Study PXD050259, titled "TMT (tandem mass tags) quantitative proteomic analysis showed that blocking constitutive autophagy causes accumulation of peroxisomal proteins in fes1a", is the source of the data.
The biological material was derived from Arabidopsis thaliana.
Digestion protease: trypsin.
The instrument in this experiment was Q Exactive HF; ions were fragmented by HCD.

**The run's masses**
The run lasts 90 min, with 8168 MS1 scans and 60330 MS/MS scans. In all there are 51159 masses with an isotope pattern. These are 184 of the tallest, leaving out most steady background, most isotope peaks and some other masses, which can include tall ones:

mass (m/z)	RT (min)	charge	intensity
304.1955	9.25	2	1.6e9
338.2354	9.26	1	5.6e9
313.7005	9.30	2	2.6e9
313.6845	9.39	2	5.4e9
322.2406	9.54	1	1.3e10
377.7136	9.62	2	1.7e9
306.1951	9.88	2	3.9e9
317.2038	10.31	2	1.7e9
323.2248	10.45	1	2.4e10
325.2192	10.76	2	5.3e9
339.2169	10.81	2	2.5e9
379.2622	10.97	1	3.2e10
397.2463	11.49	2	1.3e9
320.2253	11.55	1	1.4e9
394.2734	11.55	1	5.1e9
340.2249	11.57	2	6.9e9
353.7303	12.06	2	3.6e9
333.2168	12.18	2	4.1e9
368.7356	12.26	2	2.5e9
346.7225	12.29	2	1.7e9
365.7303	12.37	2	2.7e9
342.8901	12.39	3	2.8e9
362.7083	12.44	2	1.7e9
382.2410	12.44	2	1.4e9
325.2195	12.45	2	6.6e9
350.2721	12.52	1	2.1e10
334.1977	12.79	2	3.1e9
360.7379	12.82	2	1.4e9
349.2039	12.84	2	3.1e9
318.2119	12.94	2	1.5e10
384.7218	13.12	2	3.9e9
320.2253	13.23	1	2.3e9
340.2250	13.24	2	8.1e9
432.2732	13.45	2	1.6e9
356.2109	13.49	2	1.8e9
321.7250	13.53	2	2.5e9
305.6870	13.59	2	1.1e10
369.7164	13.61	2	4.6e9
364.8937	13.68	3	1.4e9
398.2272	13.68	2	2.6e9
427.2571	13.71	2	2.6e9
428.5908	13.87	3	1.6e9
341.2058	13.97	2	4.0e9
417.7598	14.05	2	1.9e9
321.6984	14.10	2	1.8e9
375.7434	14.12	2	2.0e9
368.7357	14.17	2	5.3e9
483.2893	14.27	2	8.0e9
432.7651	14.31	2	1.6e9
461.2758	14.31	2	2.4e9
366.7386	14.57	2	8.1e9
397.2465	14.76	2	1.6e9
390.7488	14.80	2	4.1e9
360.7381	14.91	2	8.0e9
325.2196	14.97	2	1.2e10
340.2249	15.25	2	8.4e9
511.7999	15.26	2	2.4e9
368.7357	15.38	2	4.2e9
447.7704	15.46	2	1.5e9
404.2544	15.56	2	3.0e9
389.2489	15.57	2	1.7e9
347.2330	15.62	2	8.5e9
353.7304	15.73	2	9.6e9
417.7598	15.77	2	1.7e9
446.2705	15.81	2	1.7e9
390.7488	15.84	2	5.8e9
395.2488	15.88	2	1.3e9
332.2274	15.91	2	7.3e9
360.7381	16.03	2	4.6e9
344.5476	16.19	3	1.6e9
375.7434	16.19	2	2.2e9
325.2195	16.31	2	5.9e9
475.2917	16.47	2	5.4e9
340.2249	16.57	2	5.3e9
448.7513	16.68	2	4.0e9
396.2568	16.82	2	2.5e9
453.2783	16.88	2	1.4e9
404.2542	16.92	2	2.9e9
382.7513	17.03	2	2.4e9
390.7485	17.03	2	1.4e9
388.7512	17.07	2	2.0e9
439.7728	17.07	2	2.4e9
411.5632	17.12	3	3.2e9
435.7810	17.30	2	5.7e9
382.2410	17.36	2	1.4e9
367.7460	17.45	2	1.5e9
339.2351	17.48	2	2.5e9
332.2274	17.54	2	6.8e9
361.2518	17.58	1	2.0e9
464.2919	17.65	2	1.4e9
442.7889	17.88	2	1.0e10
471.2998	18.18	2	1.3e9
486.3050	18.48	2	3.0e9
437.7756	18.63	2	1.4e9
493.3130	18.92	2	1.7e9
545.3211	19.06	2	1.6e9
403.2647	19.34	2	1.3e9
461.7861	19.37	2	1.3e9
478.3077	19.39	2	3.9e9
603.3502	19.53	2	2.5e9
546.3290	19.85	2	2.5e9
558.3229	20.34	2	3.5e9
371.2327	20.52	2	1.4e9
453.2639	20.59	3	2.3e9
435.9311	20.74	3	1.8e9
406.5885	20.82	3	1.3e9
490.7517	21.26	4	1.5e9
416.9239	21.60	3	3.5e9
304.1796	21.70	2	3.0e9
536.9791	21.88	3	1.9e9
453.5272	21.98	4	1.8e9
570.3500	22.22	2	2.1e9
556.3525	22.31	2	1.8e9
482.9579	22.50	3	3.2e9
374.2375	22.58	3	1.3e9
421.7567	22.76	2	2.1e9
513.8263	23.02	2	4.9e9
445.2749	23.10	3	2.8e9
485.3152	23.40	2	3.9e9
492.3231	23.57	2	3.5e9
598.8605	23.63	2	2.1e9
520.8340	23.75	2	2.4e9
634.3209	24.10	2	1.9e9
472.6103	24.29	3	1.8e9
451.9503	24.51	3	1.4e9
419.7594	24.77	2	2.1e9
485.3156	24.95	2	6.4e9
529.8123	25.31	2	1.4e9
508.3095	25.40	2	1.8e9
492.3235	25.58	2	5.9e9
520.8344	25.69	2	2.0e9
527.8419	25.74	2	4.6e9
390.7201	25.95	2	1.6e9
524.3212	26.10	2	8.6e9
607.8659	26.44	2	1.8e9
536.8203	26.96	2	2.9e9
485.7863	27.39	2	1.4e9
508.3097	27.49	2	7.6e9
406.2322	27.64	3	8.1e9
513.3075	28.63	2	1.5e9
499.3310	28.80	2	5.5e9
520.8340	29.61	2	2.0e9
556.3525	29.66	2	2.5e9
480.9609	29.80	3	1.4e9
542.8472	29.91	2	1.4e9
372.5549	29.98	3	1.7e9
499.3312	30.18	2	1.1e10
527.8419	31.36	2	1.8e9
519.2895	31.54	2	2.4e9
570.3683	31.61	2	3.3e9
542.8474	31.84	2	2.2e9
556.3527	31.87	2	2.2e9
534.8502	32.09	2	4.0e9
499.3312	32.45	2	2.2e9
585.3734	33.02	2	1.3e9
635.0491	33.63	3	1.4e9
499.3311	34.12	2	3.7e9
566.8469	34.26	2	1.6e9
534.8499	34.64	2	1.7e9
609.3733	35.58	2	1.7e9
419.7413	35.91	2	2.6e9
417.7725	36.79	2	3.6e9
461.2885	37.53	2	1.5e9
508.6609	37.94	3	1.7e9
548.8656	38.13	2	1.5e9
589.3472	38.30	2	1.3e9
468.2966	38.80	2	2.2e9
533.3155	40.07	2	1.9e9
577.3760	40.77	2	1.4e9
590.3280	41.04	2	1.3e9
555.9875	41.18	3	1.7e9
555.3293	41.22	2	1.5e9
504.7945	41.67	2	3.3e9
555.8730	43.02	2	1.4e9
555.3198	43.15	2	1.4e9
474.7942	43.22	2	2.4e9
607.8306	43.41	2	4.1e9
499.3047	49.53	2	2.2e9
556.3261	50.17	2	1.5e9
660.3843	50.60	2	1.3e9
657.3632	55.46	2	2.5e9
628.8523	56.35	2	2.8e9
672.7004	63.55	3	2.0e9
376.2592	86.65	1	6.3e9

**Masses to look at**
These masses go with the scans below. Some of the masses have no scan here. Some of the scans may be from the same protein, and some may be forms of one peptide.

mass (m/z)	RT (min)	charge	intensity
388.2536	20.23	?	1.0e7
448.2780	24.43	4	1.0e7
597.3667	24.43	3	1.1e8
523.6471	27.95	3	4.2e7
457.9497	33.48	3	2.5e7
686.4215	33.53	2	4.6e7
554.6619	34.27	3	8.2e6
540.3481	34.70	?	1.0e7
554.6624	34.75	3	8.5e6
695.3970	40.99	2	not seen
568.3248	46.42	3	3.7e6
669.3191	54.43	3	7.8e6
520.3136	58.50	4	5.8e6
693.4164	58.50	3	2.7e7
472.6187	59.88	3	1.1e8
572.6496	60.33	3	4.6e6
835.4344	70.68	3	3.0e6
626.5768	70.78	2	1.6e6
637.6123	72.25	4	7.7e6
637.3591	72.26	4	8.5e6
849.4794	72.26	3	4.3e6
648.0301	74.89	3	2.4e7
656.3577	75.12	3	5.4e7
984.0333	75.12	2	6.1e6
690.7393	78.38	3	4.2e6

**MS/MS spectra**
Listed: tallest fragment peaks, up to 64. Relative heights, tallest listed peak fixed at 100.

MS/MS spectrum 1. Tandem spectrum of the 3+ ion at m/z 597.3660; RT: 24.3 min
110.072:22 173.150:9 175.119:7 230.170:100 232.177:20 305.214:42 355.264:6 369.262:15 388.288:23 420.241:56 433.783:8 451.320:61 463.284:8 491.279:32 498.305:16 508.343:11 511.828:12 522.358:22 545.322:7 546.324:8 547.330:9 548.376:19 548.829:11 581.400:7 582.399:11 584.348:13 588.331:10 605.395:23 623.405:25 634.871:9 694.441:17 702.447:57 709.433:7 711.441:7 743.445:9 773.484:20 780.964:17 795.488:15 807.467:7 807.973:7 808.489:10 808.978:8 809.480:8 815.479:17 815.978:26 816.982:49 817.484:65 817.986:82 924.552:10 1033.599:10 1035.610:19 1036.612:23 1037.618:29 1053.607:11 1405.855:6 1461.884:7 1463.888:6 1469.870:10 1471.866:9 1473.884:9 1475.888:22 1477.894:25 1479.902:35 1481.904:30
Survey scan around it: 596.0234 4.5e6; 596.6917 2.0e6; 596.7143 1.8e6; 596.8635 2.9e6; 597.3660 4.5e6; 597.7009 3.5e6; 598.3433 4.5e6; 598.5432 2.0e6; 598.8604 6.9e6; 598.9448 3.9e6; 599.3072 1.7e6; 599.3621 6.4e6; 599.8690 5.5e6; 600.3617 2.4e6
Fragment matches:
451.320,y1
522.358,y2
623.405,y3
694.441,y4
795.488,y5
369.262,b1²⁺
433.783,b2²⁺
498.305,b3²⁺
548.829,b4²⁺
584.348,b5²⁺
634.871,b6²⁺
605.395,y3-H2O
305.214,cleaved tag
ID: (+304.21)-K(+304.21)EETATAK(+304.21)
Est. probability: 99%
Source protein: Light-harvesting complex-like protein 3 isotype 1, chloroplastic (LIL3.1, Q9SYX1)

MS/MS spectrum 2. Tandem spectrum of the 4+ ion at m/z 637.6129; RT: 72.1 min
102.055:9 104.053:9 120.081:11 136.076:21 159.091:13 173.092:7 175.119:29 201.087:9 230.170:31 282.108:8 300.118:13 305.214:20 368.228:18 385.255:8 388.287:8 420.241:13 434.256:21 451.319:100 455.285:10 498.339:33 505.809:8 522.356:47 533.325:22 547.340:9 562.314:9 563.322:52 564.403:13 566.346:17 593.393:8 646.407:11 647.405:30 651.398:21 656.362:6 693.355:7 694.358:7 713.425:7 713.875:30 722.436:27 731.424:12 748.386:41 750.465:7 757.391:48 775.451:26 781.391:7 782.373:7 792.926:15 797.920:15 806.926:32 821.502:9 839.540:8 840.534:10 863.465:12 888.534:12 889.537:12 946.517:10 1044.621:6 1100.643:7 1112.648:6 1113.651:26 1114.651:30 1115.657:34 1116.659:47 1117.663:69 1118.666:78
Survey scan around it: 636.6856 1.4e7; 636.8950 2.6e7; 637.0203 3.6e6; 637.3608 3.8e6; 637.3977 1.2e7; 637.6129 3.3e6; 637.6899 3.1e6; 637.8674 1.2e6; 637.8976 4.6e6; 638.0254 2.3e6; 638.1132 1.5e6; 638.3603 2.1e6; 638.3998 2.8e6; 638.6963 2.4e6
Fragment matches:
451.319,y1
522.356,y2
651.398,y3
722.436,y4
821.502,y5
420.241,b1
455.285,b3²⁺
505.809,b4²⁺
563.322,b5²⁺
656.362,b6²⁺
713.875,b7²⁺
757.391,b8²⁺
806.926,b9²⁺
863.465,b10²⁺
748.386,b8-H2O²⁺
797.920,b9-H2O²⁺
102.055,immonium E
159.091,immonium W
305.214,cleaved tag
ID: (+304.21)-DGK(+304.21)TDWDSVIVAEAK(+304.21) at M+1
Est. probability: 99%
Source protein: Light-harvesting complex-like protein 3 isotype 1, chloroplastic (LIL3.1, Q9SYX1)

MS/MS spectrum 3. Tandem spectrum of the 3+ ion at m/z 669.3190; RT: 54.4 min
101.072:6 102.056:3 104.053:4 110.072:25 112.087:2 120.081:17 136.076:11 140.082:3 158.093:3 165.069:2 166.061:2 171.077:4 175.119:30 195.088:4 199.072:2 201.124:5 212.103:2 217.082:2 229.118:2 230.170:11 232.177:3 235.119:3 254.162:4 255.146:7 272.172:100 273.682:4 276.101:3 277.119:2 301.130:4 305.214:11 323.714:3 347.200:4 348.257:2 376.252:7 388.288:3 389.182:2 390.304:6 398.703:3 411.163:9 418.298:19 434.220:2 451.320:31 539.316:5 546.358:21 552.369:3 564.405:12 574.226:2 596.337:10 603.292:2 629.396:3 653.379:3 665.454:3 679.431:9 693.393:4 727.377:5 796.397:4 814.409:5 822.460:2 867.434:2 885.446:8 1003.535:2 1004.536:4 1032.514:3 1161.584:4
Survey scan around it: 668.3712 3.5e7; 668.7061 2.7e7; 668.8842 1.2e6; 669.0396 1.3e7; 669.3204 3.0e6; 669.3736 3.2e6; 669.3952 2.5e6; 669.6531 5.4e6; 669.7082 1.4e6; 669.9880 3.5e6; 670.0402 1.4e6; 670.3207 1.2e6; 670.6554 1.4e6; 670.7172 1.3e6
Fragment matches:
175.119,y1
272.172,y2
376.252,b1
539.316,b2
596.337,b3
727.377,b4
814.409,b5
885.446,b6
1032.514,b7
158.093,y1-NH3
254.162,y2-H2O
255.146,y2-NH3
796.397,b5-H2O
867.434,b6-H2O
348.257,a1
195.088,internal HG
199.072,internal TD-H2O
217.082,internal TD
276.101,internal GMS
277.119,internal FE
301.130,internal YH
411.163,internal HGTD
102.056,immonium E
104.053,immonium M
110.072,immonium H
112.087,immonium R-NH3
120.081,immonium F
136.076,immonium Y
305.214,cleaved tag
ID: (+304.21)-AYGMSAFEYHGTDPR
Est. probability: 99%
Source protein: Flavone 3'-O-methyltransferase 1 (OMT1, Q9FK25)

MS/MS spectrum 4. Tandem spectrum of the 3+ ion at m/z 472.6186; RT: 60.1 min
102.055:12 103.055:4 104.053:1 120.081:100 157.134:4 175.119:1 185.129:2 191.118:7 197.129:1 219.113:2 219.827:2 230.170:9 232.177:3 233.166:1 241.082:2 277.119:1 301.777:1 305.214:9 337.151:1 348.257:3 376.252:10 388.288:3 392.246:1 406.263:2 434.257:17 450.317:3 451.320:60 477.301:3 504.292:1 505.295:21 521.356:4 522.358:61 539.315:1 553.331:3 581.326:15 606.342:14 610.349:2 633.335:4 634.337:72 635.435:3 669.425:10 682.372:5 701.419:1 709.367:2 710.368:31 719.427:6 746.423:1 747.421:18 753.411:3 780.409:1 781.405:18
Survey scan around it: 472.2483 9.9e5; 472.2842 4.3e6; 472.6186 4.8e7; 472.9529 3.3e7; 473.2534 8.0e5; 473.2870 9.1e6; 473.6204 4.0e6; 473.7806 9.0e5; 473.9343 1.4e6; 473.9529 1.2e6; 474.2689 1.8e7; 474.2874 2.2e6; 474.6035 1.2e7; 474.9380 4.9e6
Fragment matches:
451.320,y1
522.358,y2
635.435,y3
434.257,b1
581.326,b2
710.368,b3
781.405,b4
406.263,a1
553.331,a2
682.372,a3
753.411,a4
157.134,internal AL-CO
185.129,internal AL
277.119,internal FE
102.055,immonium E
120.081,immonium F
305.214,cleaved tag
ID: (+304.21)-EFEALAK(+304.21)
Est. probability: 85%
Also possible: (+304.21)-AEEFIAK(+304.21) (confidence 5%); (+304.21)-AEEIFAK(+304.21) (confidence 5%)
Another sequence also explains some of the peaks.
Source protein: Flavone 3'-O-methyltransferase 1 (OMT1, Q9FK25)

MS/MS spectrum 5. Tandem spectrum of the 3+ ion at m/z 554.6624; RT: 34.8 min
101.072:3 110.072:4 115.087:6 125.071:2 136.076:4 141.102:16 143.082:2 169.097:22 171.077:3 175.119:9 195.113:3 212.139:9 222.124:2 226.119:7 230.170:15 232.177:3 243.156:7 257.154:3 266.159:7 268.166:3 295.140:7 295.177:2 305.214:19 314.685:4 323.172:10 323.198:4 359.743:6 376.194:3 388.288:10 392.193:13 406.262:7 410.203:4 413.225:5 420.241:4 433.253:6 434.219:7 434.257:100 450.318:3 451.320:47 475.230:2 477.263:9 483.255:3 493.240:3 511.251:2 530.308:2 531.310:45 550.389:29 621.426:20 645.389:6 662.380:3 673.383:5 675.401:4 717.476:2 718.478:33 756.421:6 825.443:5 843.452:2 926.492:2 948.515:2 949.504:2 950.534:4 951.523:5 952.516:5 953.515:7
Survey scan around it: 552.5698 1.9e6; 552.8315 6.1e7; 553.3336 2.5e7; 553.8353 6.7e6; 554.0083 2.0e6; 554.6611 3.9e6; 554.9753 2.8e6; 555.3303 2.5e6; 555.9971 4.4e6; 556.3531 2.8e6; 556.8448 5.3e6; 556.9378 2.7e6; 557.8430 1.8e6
Fragment matches:
451.320,y1
550.389,y2
621.426,y3
718.478,y4
359.743,y4²⁺
434.257,b1
531.310,b2
756.421,b4
843.452,b5
825.443,b5-H2O
926.492,b6-H2O
406.262,a1
141.102,internal PA-CO
169.097,internal PA
195.113,internal PP
226.119,internal PQ
268.166,internal PAV
323.172,internal PPQ
410.203,internal PPQS
511.251,internal PPQST
101.072,immonium Q
305.214,cleaved tag
ID: (+304.21)-EPPQSTPAVK(+304.21)
Est. probability: 99%
Source protein: Light-harvesting complex-like protein 3 isotype 1, chloroplastic (LIL3.1, Q9SYX1)

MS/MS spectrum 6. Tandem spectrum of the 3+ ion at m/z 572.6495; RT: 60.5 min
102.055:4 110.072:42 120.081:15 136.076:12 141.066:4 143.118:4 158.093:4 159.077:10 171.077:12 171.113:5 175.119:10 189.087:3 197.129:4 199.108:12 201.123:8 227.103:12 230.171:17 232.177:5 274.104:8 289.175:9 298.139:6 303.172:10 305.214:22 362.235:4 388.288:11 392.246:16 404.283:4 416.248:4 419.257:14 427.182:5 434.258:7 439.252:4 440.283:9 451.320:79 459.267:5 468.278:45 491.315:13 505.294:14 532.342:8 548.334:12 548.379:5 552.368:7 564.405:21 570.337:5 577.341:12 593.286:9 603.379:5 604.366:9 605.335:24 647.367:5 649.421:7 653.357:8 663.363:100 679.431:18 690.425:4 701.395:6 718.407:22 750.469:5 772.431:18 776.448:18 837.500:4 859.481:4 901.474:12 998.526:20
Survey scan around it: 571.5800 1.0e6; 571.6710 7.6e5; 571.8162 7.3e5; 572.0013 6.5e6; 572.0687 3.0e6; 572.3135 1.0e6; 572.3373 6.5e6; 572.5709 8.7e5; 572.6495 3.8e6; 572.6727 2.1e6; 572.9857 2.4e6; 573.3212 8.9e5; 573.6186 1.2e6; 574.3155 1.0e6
Fragment matches:
175.119,y1
459.267,y4
701.395,y6
772.431,y7
901.474,y8
998.526,y9
468.278,b1
605.335,b2
303.172,b2²⁺
158.093,y1-NH3
440.283,a1
577.341,a2
690.425,a3
298.139,internal PEA
427.182,internal PEAE
102.055,immonium E
110.072,immonium H
136.076,immonium Y
305.214,cleaved tag
ID: (+304.21)-YHLPEAELLNGR
Est. probability: 99%
Source protein: Light-harvesting complex-like protein 3 isotype 1, chloroplastic (LIL3.1, Q9SYX1) (or a close relative)
Further peaks fit a co-eluting peptide: (+304.21)-SVGDLTSADLK(+304.21) [z=3] - y1 451.320, b2 491.315, b3 548.334, y2 564.405, b4 663.363, y3 679.431, y4 750.469, b5 776.448, y5 837.500

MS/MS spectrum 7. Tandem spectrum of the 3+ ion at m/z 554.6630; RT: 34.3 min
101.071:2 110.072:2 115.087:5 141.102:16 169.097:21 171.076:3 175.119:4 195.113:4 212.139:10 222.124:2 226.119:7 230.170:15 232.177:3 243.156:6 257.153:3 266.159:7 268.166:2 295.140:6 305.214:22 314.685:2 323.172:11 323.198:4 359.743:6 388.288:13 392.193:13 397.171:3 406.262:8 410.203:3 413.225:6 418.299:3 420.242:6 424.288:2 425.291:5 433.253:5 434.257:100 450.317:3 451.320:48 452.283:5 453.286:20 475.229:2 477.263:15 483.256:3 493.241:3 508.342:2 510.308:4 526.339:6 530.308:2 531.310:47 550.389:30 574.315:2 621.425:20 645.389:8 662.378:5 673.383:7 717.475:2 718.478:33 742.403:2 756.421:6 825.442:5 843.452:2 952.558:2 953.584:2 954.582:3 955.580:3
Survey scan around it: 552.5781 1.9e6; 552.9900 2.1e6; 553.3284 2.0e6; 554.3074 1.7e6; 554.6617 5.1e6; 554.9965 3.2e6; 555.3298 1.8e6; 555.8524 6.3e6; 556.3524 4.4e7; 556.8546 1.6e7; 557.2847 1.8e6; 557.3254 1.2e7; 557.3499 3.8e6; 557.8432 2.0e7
Same precursor as scan 5. The peaks in common include scan 5's b2, b4, b5, y1, y2, y3, y4 and y4²⁺.
Fragment matches:
451.320,y1
550.389,y2
621.425,y3
718.478,y4
359.743,y4²⁺
434.257,b1
531.310,b2
756.421,b4
843.452,b5
825.442,b5-H2O
406.262,a1
141.102,internal PA-CO
169.097,internal PA
195.113,internal PP
226.119,internal PQ
268.166,internal PAV
323.172,internal PPQ
410.203,internal PPQS
101.071,immonium Q
305.214,cleaved tag
ID: (+304.21)-EPPQSTPAVK(+304.21)
Est. probability: 99%
Source protein: Light-harvesting complex-like protein 3 isotype 1, chloroplastic (LIL3.1, Q9SYX1)

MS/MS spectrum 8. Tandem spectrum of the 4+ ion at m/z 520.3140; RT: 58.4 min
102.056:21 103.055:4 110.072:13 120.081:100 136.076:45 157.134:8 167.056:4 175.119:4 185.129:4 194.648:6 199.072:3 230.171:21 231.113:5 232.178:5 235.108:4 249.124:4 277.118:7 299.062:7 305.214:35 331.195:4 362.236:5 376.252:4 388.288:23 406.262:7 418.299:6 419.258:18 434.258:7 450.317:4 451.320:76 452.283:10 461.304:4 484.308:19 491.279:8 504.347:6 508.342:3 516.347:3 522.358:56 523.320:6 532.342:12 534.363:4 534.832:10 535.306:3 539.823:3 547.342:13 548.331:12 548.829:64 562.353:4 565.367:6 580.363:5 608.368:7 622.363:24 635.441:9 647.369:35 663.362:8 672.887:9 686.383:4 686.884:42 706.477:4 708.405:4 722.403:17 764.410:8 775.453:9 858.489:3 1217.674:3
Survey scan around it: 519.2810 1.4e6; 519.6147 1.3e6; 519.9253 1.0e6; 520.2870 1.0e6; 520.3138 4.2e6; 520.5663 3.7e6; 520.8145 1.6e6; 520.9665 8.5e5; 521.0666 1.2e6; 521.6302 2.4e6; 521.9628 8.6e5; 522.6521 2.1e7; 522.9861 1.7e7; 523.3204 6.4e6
Relative to scan 4, the neutral mass is about 662.39 Da heavier. Recurring here: scan 4's y1, y2 and y3.
Fragment matches:
451.320,y1
522.358,y2
635.441,y3
706.477,y4
406.262,b1
535.306,b2
484.308,b3²⁺
548.829,b4²⁺
622.363,b5²⁺
686.884,b6²⁺
722.403,b7²⁺
504.347,y2-H2O
539.823,b4-H2O²⁺
157.134,internal AL-CO
185.129,internal AL
249.124,internal EF-CO
277.118,internal EF
562.353,internal EK(+304.21)
102.056,immonium E
120.081,immonium F
305.214,cleaved tag
ID: (+304.21)-TEK(+304.21)EFEALAK(+304.21)
Est. probability: 99%
Source protein: Flavone 3'-O-methyltransferase 1 (OMT1, Q9FK25)

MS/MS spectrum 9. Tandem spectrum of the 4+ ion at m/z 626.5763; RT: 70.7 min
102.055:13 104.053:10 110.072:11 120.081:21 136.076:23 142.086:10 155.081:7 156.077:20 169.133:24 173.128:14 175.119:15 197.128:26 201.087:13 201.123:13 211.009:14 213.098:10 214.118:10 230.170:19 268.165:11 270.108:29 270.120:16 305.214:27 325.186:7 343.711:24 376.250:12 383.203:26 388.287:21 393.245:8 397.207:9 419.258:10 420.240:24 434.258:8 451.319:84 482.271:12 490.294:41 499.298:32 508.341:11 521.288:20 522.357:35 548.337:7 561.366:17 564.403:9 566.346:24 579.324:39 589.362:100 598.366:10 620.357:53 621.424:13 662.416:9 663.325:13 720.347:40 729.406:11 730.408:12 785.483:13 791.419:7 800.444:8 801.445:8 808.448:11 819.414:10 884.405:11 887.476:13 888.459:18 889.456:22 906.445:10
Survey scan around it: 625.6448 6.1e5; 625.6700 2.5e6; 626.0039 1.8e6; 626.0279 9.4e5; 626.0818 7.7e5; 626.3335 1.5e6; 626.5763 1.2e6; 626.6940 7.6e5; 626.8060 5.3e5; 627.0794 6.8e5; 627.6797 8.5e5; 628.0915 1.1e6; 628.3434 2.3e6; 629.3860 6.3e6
Fragment matches:
451.319,y1
566.346,y2
808.448,y4
419.258,b1
663.325,b3
720.347,b4
819.414,b5
906.445,b6
548.337,y2-H2O
791.419,y4-NH3
102.055,immonium E
104.053,immonium M
305.214,cleaved tag
ID: (+304.21)-NEDGVSIAALC(+57.02)LM(+15.99)NQDK(+304.21) at M+1
Est. probability: 99%
Source protein: Flavone 3'-O-methyltransferase 1 (OMT1, Q9FK25)

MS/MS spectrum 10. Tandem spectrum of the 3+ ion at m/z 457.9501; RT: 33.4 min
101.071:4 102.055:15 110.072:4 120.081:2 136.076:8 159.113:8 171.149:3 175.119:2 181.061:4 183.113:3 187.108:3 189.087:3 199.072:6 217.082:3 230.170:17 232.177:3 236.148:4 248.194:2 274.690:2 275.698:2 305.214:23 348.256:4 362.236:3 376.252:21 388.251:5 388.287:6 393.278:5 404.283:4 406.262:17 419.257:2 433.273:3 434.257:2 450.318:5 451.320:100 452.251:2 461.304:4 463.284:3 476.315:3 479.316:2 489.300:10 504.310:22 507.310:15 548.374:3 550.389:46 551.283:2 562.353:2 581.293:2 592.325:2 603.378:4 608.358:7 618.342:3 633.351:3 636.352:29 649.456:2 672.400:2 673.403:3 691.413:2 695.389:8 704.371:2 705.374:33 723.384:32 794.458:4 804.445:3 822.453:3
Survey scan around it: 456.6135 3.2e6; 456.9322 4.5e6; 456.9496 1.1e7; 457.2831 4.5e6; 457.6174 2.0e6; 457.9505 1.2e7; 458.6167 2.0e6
Fragment matches:
451.320,y1
550.389,y2
275.698,y2²⁺
649.456,y3
433.273,y5²⁺
406.262,b1
507.310,b2
636.352,b3
723.384,b4
822.453,b5
489.300,b2-H2O
618.342,b3-H2O
705.374,b4-H2O
804.445,b5-H2O
479.316,a2
608.358,a3
695.389,a4
794.458,a5
159.113,internal SV-CO
187.108,internal SV
189.087,internal ES-CO
199.072,internal ES-H2O
217.082,internal ES
102.055,immonium E
305.214,cleaved tag
ID: (+304.21)-TTESVVK(+304.21)
Est. probability: 99%
Source protein: Light-harvesting complex-like protein 3 isotype 1, chloroplastic (LIL3.1, Q9SYX1)

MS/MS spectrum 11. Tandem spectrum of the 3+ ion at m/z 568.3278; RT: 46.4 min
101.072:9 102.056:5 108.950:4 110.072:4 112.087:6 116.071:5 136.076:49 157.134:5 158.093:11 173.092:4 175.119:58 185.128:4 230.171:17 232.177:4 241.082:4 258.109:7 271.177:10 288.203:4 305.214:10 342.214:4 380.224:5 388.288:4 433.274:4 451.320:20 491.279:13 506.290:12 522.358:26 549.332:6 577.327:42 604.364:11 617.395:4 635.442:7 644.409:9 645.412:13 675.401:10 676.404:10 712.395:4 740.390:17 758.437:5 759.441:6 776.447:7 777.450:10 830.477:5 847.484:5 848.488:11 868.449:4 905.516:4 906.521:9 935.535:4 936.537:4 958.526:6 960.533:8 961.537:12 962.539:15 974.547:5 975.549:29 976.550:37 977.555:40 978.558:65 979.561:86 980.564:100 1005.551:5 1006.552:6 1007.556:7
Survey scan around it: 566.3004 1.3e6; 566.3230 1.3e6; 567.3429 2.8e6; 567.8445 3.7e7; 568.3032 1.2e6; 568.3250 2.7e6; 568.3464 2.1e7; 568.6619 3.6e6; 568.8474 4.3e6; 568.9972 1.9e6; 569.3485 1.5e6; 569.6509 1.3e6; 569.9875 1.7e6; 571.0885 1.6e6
Fragment matches:
451.320,y1
522.358,y2
635.442,y3
506.290,b2
577.327,b3
740.390,b4
868.449,b5
549.332,a3
712.395,a4
101.072,immonium Q
102.056,immonium E
136.076,immonium Y
305.214,cleaved tag
ID: (+304.21)-SNAYQEAIAK(+304.21)
Est. probability: 99%
Source protein: SART-1 family protein DOT2 (DOT2, Q9LFE0)
Further peaks fit a co-eluting peptide: (+304.21)-GELATALR [z=2] - y1 175.119, y2 288.203, b2 491.279, b3 604.364, y6 644.409, b4 675.401, b5 776.447, b6 847.484

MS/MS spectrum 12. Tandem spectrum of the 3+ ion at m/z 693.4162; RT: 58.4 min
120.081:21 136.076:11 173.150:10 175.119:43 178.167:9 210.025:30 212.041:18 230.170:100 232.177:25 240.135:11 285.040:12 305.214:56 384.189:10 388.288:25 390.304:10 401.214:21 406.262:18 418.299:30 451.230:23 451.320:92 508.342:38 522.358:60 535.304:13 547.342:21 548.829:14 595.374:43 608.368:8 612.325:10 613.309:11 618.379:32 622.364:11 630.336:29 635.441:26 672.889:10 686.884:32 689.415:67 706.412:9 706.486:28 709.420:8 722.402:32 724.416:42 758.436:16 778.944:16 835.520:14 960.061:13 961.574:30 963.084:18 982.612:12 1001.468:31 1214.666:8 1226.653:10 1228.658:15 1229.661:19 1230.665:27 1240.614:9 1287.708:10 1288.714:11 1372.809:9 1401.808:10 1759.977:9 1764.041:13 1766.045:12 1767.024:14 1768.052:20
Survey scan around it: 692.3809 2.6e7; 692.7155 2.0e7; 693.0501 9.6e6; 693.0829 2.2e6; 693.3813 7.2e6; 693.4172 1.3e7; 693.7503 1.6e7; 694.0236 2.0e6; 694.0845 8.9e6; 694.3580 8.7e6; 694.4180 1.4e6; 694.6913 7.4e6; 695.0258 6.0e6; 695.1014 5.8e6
Same neutral mass as scan 8, in a different charge state and at about the same time. The peaks in common include scan 8's b2, b4²⁺, b5²⁺, b6²⁺, b7²⁺, y1, y2 and y3.
Fragment matches:
451.320,y1
522.358,y2
635.441,y3
835.520,y5
406.262,b1
535.304,b2
548.829,b4²⁺
622.364,b5²⁺
686.884,b6²⁺
722.402,b7²⁺
778.944,b8²⁺
709.420,internal K(+304.21)EF
120.081,immonium F
305.214,cleaved tag
ID: (+304.21)-TEK(+304.21)EFEALAK(+304.21)
Est. probability: 99%
Source protein: Flavone 3'-O-methyltransferase 1 (OMT1, Q9FK25)

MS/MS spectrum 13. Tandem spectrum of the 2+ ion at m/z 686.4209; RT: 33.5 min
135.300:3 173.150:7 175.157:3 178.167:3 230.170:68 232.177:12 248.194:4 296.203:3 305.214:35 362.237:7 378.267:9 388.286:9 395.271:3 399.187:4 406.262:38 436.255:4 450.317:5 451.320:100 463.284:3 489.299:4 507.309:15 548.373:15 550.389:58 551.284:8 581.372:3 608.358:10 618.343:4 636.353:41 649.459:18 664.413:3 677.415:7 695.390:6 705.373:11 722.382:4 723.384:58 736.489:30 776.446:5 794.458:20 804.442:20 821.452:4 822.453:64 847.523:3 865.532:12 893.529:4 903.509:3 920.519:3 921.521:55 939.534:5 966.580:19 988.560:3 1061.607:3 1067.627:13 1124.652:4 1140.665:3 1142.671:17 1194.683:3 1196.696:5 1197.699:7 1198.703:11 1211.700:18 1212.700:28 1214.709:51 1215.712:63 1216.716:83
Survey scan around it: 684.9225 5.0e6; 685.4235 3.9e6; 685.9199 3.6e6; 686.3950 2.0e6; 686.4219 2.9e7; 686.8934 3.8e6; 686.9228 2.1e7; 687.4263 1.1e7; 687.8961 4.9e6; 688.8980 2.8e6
The same neutral mass as scan 10, in a different charge state and at about the same time. Recurring here: scan 10's b1, b2, b3, b4, b5, y1, y2 and y3.
Fragment matches:
451.320,y1
550.389,y2
649.459,y3
736.489,y4
865.532,y5
966.580,y6
406.262,b1
507.309,b2
636.353,b3
723.384,b4
822.453,b5
921.521,b6
847.523,y5-H2O
489.299,b2-H2O
618.343,b3-H2O
705.373,b4-H2O
804.442,b5-H2O
903.509,b6-H2O
378.267,a1
608.358,a3
695.390,a4
794.458,a5
893.529,a6
677.415,precursor-H2O²⁺
305.214,cleaved tag
ID: (+304.21)-TTESVVK(+304.21)
Est. probability: 99%
Source protein: Light-harvesting complex-like protein 3 isotype 1, chloroplastic (LIL3.1, Q9SYX1)

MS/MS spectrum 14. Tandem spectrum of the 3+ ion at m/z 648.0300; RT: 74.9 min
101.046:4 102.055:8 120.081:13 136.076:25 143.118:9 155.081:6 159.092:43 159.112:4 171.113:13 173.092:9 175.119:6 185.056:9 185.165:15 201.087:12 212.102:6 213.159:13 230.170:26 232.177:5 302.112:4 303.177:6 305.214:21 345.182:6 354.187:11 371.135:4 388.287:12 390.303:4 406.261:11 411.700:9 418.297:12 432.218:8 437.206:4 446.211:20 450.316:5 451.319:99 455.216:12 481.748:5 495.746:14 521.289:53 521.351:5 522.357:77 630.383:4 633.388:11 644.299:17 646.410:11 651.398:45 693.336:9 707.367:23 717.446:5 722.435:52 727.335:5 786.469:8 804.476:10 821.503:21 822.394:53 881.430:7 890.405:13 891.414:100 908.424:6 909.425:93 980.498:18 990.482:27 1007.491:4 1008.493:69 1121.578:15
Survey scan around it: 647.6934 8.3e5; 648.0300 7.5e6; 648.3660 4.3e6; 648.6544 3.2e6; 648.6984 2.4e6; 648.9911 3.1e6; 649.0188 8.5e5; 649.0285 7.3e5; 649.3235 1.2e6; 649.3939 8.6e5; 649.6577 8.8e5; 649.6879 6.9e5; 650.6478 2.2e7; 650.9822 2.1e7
Fragment matches:
451.319,y1
522.357,y2
651.398,y3
722.435,y4
821.503,y5
406.261,b1
521.289,b2
707.367,b3
822.394,b4
909.425,b5
1008.493,b6
1121.578,b7
633.388,y3-H2O
804.476,y5-NH3
891.414,b5-H2O
990.482,b6-H2O
881.430,a5
980.498,a6
143.118,internal VA-CO
171.113,internal VA
173.092,internal AE-CO
185.165,internal VI-CO
201.087,internal AE
213.159,internal VI
302.112,internal DW
102.055,immonium E
159.092,immonium W
305.214,cleaved tag
ID: (+304.21)-TDWDSVIVAEAK(+304.21)
Est. probability: 99%
Source protein: Light-harvesting complex-like protein 3 isotype 1, chloroplastic (LIL3.1, Q9SYX1)

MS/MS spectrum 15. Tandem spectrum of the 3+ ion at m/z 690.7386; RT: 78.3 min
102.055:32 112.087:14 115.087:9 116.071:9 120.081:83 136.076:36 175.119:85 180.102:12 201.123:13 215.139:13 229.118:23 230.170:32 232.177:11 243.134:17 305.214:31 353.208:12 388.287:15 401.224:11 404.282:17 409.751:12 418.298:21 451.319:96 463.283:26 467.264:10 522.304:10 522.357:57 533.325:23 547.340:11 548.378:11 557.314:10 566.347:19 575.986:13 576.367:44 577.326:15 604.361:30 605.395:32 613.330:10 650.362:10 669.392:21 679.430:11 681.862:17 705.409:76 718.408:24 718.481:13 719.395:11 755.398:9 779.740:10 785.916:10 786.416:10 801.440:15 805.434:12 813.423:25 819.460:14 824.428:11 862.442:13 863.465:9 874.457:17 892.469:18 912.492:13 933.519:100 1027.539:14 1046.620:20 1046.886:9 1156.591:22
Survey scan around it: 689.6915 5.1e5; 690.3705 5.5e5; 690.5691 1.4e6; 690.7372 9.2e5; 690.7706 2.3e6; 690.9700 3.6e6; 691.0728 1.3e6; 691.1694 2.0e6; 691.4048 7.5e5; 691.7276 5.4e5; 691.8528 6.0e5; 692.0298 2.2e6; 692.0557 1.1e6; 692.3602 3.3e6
Fragment matches:
451.319,y1
522.357,y2
669.392,y3
463.283,b2
576.367,b3
705.409,b4
933.519,b6
605.395,y3-CH4SO
718.481,y4-CH4SO
548.378,a3
102.055,immonium E
305.214,cleaved tag
ID: (+304.21)-SALELDLLEIM(+15.99)AK(+304.21)
Est. probability: 90%
Also possible: (+304.21)-SALELDLLEIMSK(+304.21) (confidence 10%)
Another sequence also explains some of the peaks.
Source protein: Flavone 3'-O-methyltransferase 1 (OMT1, Q9FK25)

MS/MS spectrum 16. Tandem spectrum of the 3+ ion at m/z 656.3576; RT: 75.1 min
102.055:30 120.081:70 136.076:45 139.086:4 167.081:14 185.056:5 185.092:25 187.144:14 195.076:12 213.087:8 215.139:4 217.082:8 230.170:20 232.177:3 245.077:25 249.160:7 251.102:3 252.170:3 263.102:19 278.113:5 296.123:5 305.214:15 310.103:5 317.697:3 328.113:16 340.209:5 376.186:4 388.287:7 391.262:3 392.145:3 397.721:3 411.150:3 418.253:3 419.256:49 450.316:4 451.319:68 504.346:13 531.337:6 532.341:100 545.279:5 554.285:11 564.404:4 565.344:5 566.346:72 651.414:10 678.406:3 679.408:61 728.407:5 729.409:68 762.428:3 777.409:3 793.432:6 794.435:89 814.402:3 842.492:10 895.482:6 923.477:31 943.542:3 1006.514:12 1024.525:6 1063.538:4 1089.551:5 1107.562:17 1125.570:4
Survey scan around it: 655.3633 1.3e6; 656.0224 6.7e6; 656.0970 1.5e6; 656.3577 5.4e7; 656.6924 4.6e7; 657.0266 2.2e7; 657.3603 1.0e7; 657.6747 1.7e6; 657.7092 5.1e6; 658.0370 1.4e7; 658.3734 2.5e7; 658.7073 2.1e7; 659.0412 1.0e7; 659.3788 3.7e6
Fragment matches:
451.319,y1
566.346,y2
729.409,y3
842.492,y4
943.542,y5
419.256,b1
532.341,b2
679.408,b3
794.435,b4
923.477,b5
1024.525,b6
1125.570,b7
777.409,b4-NH3
1006.514,b6-H2O
1107.562,b7-H2O
391.262,a1
504.346,a2
651.414,a3
895.482,a5
187.144,internal TL-CO
215.139,internal TL
217.082,internal DE-CO
245.077,internal DE
263.102,internal FD
376.186,internal LFD
392.145,internal FDE
102.055,immonium E
120.081,immonium F
136.076,immonium Y
305.214,cleaved tag
ID: (+304.21)-NLFDETTLYDK(+304.21)
Est. probability: 99%
Source protein: Light-harvesting complex-like protein 3 isotype 1, chloroplastic (LIL3.1, Q9SYX1)

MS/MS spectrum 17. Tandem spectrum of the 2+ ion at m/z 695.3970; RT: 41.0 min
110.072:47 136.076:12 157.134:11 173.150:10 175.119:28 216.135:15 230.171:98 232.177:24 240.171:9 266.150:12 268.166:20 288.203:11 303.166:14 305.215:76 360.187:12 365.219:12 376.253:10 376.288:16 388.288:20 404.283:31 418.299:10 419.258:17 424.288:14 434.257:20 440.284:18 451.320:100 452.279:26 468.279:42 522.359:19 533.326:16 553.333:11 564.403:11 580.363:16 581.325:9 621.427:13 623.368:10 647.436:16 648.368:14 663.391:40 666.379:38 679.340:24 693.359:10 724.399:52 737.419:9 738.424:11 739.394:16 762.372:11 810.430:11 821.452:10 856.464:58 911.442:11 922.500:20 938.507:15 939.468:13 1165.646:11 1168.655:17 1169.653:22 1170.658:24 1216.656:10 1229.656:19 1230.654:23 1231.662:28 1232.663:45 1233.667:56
Fragment matches:
451.320,y1
580.363,y2
938.507,y6
452.279,b1
553.333,b2
739.394,b4
810.430,b5
939.468,b6
424.288,a1
305.215,cleaved tag
ID: (+304.21)-FTGEAEK(+304.21)
Est. probability: 50%
Source protein: SART-1 family protein DOT2 (DOT2, Q9LFE0), if the peptide is right

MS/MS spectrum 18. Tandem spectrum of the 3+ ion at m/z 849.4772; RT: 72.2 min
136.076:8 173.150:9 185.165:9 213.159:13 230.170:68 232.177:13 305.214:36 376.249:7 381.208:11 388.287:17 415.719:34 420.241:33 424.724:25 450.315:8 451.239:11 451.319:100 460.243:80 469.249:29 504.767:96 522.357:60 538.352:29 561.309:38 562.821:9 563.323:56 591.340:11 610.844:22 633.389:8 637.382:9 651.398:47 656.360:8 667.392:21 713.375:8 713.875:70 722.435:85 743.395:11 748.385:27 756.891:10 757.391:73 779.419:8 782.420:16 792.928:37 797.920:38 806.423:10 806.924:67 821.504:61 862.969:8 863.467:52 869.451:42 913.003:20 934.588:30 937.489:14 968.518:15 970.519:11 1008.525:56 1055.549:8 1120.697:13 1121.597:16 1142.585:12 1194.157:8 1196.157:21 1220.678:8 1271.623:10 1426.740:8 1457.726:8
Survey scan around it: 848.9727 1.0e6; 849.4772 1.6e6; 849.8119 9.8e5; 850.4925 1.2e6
Compared with scan 14, the neutral mass is about 604.34 Da heavier. Recurring here: that scan's y1, y2, y3, y4 and y5. Shifted by that mass: scan 14's b4 to 1426.740 (b7 here).
Fragment matches:
451.319,y1
522.357,y2
651.398,y3
722.435,y4
821.504,y5
934.588,y6
1120.697,y8
420.241,b1
563.323,b5²⁺
656.360,b6²⁺
1426.740,b7
713.875,b7²⁺
757.391,b8²⁺
806.924,b9²⁺
863.467,b10²⁺
913.003,b11²⁺
633.389,y3-H2O
748.385,b8-H2O²⁺
797.920,b9-H2O²⁺
185.165,internal VI-CO
213.159,internal VI
305.214,cleaved tag
ID: (+304.21)-DGK(+304.21)TDWDSVIVAEAK(+304.21)
Est. probability: 99%
Source protein: Light-harvesting complex-like protein 3 isotype 1, chloroplastic (LIL3.1, Q9SYX1)

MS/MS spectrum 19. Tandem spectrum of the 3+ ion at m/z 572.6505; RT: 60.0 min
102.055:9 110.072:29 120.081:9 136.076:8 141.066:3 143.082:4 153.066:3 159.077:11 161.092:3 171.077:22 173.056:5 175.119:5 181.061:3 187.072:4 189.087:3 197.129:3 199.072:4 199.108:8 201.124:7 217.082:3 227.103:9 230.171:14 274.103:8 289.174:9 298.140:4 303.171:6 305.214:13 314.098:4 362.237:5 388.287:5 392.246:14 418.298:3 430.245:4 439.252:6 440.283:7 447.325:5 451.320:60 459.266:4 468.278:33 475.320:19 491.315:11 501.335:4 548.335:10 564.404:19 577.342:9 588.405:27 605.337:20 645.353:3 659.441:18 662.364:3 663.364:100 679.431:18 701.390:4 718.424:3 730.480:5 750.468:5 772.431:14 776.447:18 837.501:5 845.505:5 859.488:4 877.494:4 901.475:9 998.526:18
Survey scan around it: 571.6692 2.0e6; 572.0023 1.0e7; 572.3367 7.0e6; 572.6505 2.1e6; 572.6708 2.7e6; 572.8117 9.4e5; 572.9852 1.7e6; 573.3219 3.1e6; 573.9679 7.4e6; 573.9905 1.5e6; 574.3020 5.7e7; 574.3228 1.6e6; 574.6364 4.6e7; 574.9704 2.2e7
Same precursor as scan 6. Shared peaks include scan 6's b2, b2²⁺, y1, y4, y6, y7, y8 and y9.
Fragment matches:
175.119,y1
459.266,y4
701.390,y6
772.431,y7
901.475,y8
998.526,y9
468.278,b1
605.337,b2
303.171,b2²⁺
718.424,b3
440.283,a1
577.342,a2
298.140,internal PEA
102.055,immonium E
110.072,immonium H
136.076,immonium Y
305.214,cleaved tag
ID: (+304.21)-YHLPEAELLNGR
Est. probability: 99%
Source protein: Light-harvesting complex-like protein 3 isotype 1, chloroplastic (LIL3.1, Q9SYX1) (or a close relative)
Further peaks fit a co-eluting peptide: (+304.21)-SVGDLTSADLK(+304.21) [z=3] - y1 451.320, b2 491.315, b3 548.335, y2 564.404, b4 663.364, y3 679.431, y4 750.468, b5 776.447, y5 837.501, b6 877.494

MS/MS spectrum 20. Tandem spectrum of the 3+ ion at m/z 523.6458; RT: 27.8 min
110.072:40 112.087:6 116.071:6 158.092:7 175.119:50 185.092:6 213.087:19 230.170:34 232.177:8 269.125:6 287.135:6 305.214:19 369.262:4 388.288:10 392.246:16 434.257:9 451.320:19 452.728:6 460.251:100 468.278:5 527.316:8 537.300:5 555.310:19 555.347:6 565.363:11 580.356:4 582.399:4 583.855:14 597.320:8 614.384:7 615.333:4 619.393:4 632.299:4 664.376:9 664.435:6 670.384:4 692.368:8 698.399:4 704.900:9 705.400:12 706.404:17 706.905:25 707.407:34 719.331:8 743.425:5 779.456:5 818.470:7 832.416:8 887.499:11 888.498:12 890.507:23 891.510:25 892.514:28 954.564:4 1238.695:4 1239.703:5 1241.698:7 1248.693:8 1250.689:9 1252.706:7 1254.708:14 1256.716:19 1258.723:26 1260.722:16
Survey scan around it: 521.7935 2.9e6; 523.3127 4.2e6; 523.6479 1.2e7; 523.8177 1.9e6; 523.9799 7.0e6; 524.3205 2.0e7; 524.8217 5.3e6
Fragment matches:
175.119,y1
460.251,y4
632.299,y6
719.331,y7
832.416,y8
369.262,b1²⁺
555.347,b5²⁺
583.855,b6²⁺
158.092,y1-NH3
287.135,y2-NH3
112.087,immonium R-NH3
305.214,cleaved tag
ID: (+304.21)-K(+304.21)LSGDGVER
Est. probability: 99%
Source protein: Flavone 3'-O-methyltransferase 1 (OMT1, Q9FK25)

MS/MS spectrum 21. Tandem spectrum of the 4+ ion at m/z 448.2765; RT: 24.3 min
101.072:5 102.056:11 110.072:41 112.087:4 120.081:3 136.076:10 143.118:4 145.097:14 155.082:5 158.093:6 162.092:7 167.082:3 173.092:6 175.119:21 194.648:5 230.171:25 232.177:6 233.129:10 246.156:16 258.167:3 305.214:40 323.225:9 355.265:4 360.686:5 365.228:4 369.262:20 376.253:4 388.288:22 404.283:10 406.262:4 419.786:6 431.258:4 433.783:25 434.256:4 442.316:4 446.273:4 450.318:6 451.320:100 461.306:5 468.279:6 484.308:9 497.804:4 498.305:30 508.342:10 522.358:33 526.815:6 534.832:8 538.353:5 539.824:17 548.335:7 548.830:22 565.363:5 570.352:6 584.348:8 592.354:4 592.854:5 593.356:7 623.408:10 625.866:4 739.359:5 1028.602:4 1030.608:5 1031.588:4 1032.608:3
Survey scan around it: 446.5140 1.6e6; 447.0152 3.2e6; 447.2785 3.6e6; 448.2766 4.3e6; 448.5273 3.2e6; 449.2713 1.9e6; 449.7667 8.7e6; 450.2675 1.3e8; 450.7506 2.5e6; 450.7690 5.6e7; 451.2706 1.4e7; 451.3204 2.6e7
Same neutral mass as scan 1, at another charge and at about the same time. Recurring here: that scan's b1²⁺, b2²⁺, b3²⁺, b4²⁺, b5²⁺, y1, y2 and y3.
Fragment matches:
451.320,y1
522.358,y2
623.408,y3
369.262,b1²⁺
433.783,b2²⁺
498.305,b3²⁺
548.830,b4²⁺
584.348,b5²⁺
539.824,b4-H2O²⁺
625.866,b6-H2O²⁺
102.056,immonium E
305.214,cleaved tag
ID: (+304.21)-K(+304.21)EETATAK(+304.21)
Est. probability: 99%
Source protein: Light-harvesting complex-like protein 3 isotype 1, chloroplastic (LIL3.1, Q9SYX1)

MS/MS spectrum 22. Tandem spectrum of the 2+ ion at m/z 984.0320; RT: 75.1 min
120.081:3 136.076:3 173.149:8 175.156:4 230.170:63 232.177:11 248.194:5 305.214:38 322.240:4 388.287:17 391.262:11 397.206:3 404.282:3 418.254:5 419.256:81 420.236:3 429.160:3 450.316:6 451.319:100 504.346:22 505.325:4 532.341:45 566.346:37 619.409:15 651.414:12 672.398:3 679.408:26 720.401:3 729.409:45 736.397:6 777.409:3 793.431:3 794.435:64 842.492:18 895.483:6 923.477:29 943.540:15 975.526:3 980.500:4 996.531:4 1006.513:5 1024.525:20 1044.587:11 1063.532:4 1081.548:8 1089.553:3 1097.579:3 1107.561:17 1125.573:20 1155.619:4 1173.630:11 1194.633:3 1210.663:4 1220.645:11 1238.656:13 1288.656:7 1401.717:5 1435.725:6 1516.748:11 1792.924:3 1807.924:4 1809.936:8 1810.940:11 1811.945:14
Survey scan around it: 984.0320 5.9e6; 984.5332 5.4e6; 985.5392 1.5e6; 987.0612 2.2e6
The same neutral mass as scan 16, in a different charge state and at about the same time. The peaks in common include that scan's b5, b6, b7, y1, y2, y3, y4 and y5.
Fragment matches:
451.319,y1
566.346,y2
729.409,y3
842.492,y4
943.540,y5
1044.587,y6
1173.630,y7
1288.656,y8
1435.725,y9
419.256,b1
532.341,b2
679.408,b3
794.435,b4
923.477,b5
1024.525,b6
1125.573,b7
1238.656,b8
1401.717,b9
1516.748,b10
1155.619,y7-H2O
777.409,b4-NH3
1006.513,b6-H2O
1107.561,b7-H2O
1220.645,b8-H2O
391.262,a1
504.346,a2
651.414,a3
895.483,a5
996.531,a6
1097.579,a7
1210.663,a8
975.526,precursor-NH3²⁺
120.081,immonium F
136.076,immonium Y
305.214,cleaved tag
ID: (+304.21)-NLFDETTLYDK(+304.21)
Est. probability: 99%
Source protein: Light-harvesting complex-like protein 3 isotype 1, chloroplastic (LIL3.1, Q9SYX1)

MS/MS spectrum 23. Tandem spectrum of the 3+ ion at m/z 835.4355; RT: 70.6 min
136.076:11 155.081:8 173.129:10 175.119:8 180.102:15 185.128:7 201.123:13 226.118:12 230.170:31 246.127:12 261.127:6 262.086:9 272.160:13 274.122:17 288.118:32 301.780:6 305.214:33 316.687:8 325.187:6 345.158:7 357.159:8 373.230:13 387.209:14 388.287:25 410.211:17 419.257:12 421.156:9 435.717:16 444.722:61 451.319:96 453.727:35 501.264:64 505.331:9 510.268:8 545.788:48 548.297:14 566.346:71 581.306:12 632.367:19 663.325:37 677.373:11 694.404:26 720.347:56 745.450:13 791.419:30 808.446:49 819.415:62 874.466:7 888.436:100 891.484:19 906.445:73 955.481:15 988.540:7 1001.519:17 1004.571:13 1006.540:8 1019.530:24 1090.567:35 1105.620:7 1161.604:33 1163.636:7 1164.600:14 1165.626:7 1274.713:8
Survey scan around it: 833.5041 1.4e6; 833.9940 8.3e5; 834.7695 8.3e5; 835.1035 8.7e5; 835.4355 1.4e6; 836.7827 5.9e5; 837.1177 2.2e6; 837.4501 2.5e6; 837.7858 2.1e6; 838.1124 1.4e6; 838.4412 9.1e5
Fragment matches:
451.319,y1
566.346,y2
694.404,y3
808.446,y4
955.481,y5
419.257,b1
548.297,b2
663.325,b3
720.347,b4
819.415,b5
906.445,b6
1019.530,b7
1090.567,b8
1161.604,b9
677.373,y3-NH3
791.419,y4-NH3
891.484,y5-CH4SO
1004.571,y6-CH4SO
1164.600,y7-CH4SO
888.436,b6-H2O
1001.519,b7-H2O
173.129,internal SI-CO
185.128,internal IA
201.123,internal SI
246.127,internal LC(+57.02)-CO
261.127,internal LM(+15.99)
262.086,internal M(+15.99)N
272.160,internal SIA
274.122,internal LC(+57.02)
345.158,internal ALC(+57.02)
421.156,internal C(+57.02)LM(+15.99)
305.214,cleaved tag
ID: (+304.21)-NEDGVSIAALC(+57.02)LM(+15.99)NQDK(+304.21) at M+2
Est. probability: 99%
Source protein: Flavone 3'-O-methyltransferase 1 (OMT1, Q9FK25)

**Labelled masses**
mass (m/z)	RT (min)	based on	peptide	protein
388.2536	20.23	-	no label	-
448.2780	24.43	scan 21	(+304.21)-K(+304.21)EETATAK(+304.21)	LIL3.1
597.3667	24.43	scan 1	(+304.21)-K(+304.21)EETATAK(+304.21)	LIL3.1
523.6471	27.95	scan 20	(+304.21)-K(+304.21)LSGDGVER	OMT1
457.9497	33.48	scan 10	(+304.21)-TTESVVK(+304.21)	LIL3.1
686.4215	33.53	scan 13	(+304.21)-TTESVVK(+304.21)	LIL3.1
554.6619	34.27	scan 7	(+304.21)-EPPQSTPAVK(+304.21)	LIL3.1
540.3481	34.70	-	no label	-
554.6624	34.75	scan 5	(+304.21)-EPPQSTPAVK(+304.21)	LIL3.1
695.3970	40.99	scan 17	(+304.21)-FTGEAEK(+304.21) (uncertain)	DOT2, if the peptide is right
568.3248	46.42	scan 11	(+304.21)-SNAYQEAIAK(+304.21)	DOT2
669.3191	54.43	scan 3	(+304.21)-AYGMSAFEYHGTDPR	OMT1
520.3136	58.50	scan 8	(+304.21)-TEK(+304.21)EFEALAK(+304.21)	OMT1
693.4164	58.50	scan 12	(+304.21)-TEK(+304.21)EFEALAK(+304.21)	OMT1
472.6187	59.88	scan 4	(+304.21)-EFEALAK(+304.21)	OMT1
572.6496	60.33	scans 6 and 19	(+304.21)-YHLPEAELLNGR	LIL3.1 (or a close relative)
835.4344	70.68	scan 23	(+304.21)-NEDGVSIAALC(+57.02)LM(+15.99)NQDK(+304.21) at M+2	OMT1
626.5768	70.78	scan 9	(+304.21)-NEDGVSIAALC(+57.02)LM(+15.99)NQDK(+304.21) at M+1	OMT1
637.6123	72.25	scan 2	(+304.21)-DGK(+304.21)TDWDSVIVAEAK(+304.21) at M+1	LIL3.1
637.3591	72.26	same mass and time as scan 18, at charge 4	(+304.21)-DGK(+304.21)TDWDSVIVAEAK(+304.21)	LIL3.1
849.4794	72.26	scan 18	(+304.21)-DGK(+304.21)TDWDSVIVAEAK(+304.21)	LIL3.1
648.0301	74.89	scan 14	(+304.21)-TDWDSVIVAEAK(+304.21)	LIL3.1
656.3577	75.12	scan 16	(+304.21)-NLFDETTLYDK(+304.21)	LIL3.1
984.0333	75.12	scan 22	(+304.21)-NLFDETTLYDK(+304.21)	LIL3.1
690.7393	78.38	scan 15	(+304.21)-SALELDLLEIM(+15.99)AK(+304.21)	OMT1

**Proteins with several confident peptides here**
- Scans 1, 2, 5, 6, 7, 10, 13, 14, 16, 18, 19, 21 and 22: 7 peptides of Light-harvesting complex-like protein 3 isotype 1, chloroplastic (LIL3.1, Q9SYX1). These scans cover residues 67-84, 95-101, 120-134, 168-179 and 233-243 of its 262 residues. 1 of the peptides could also come from a close relative.
- Scans 3, 4, 8, 9, 12, 15, 20 and 23: 6 peptides of Flavone 3'-O-methyltransferase 1 (OMT1, Q9FK25). These scans cover residues 38-50, 94-102, 116-132, 155-169 and 329-338 of its 363 residues.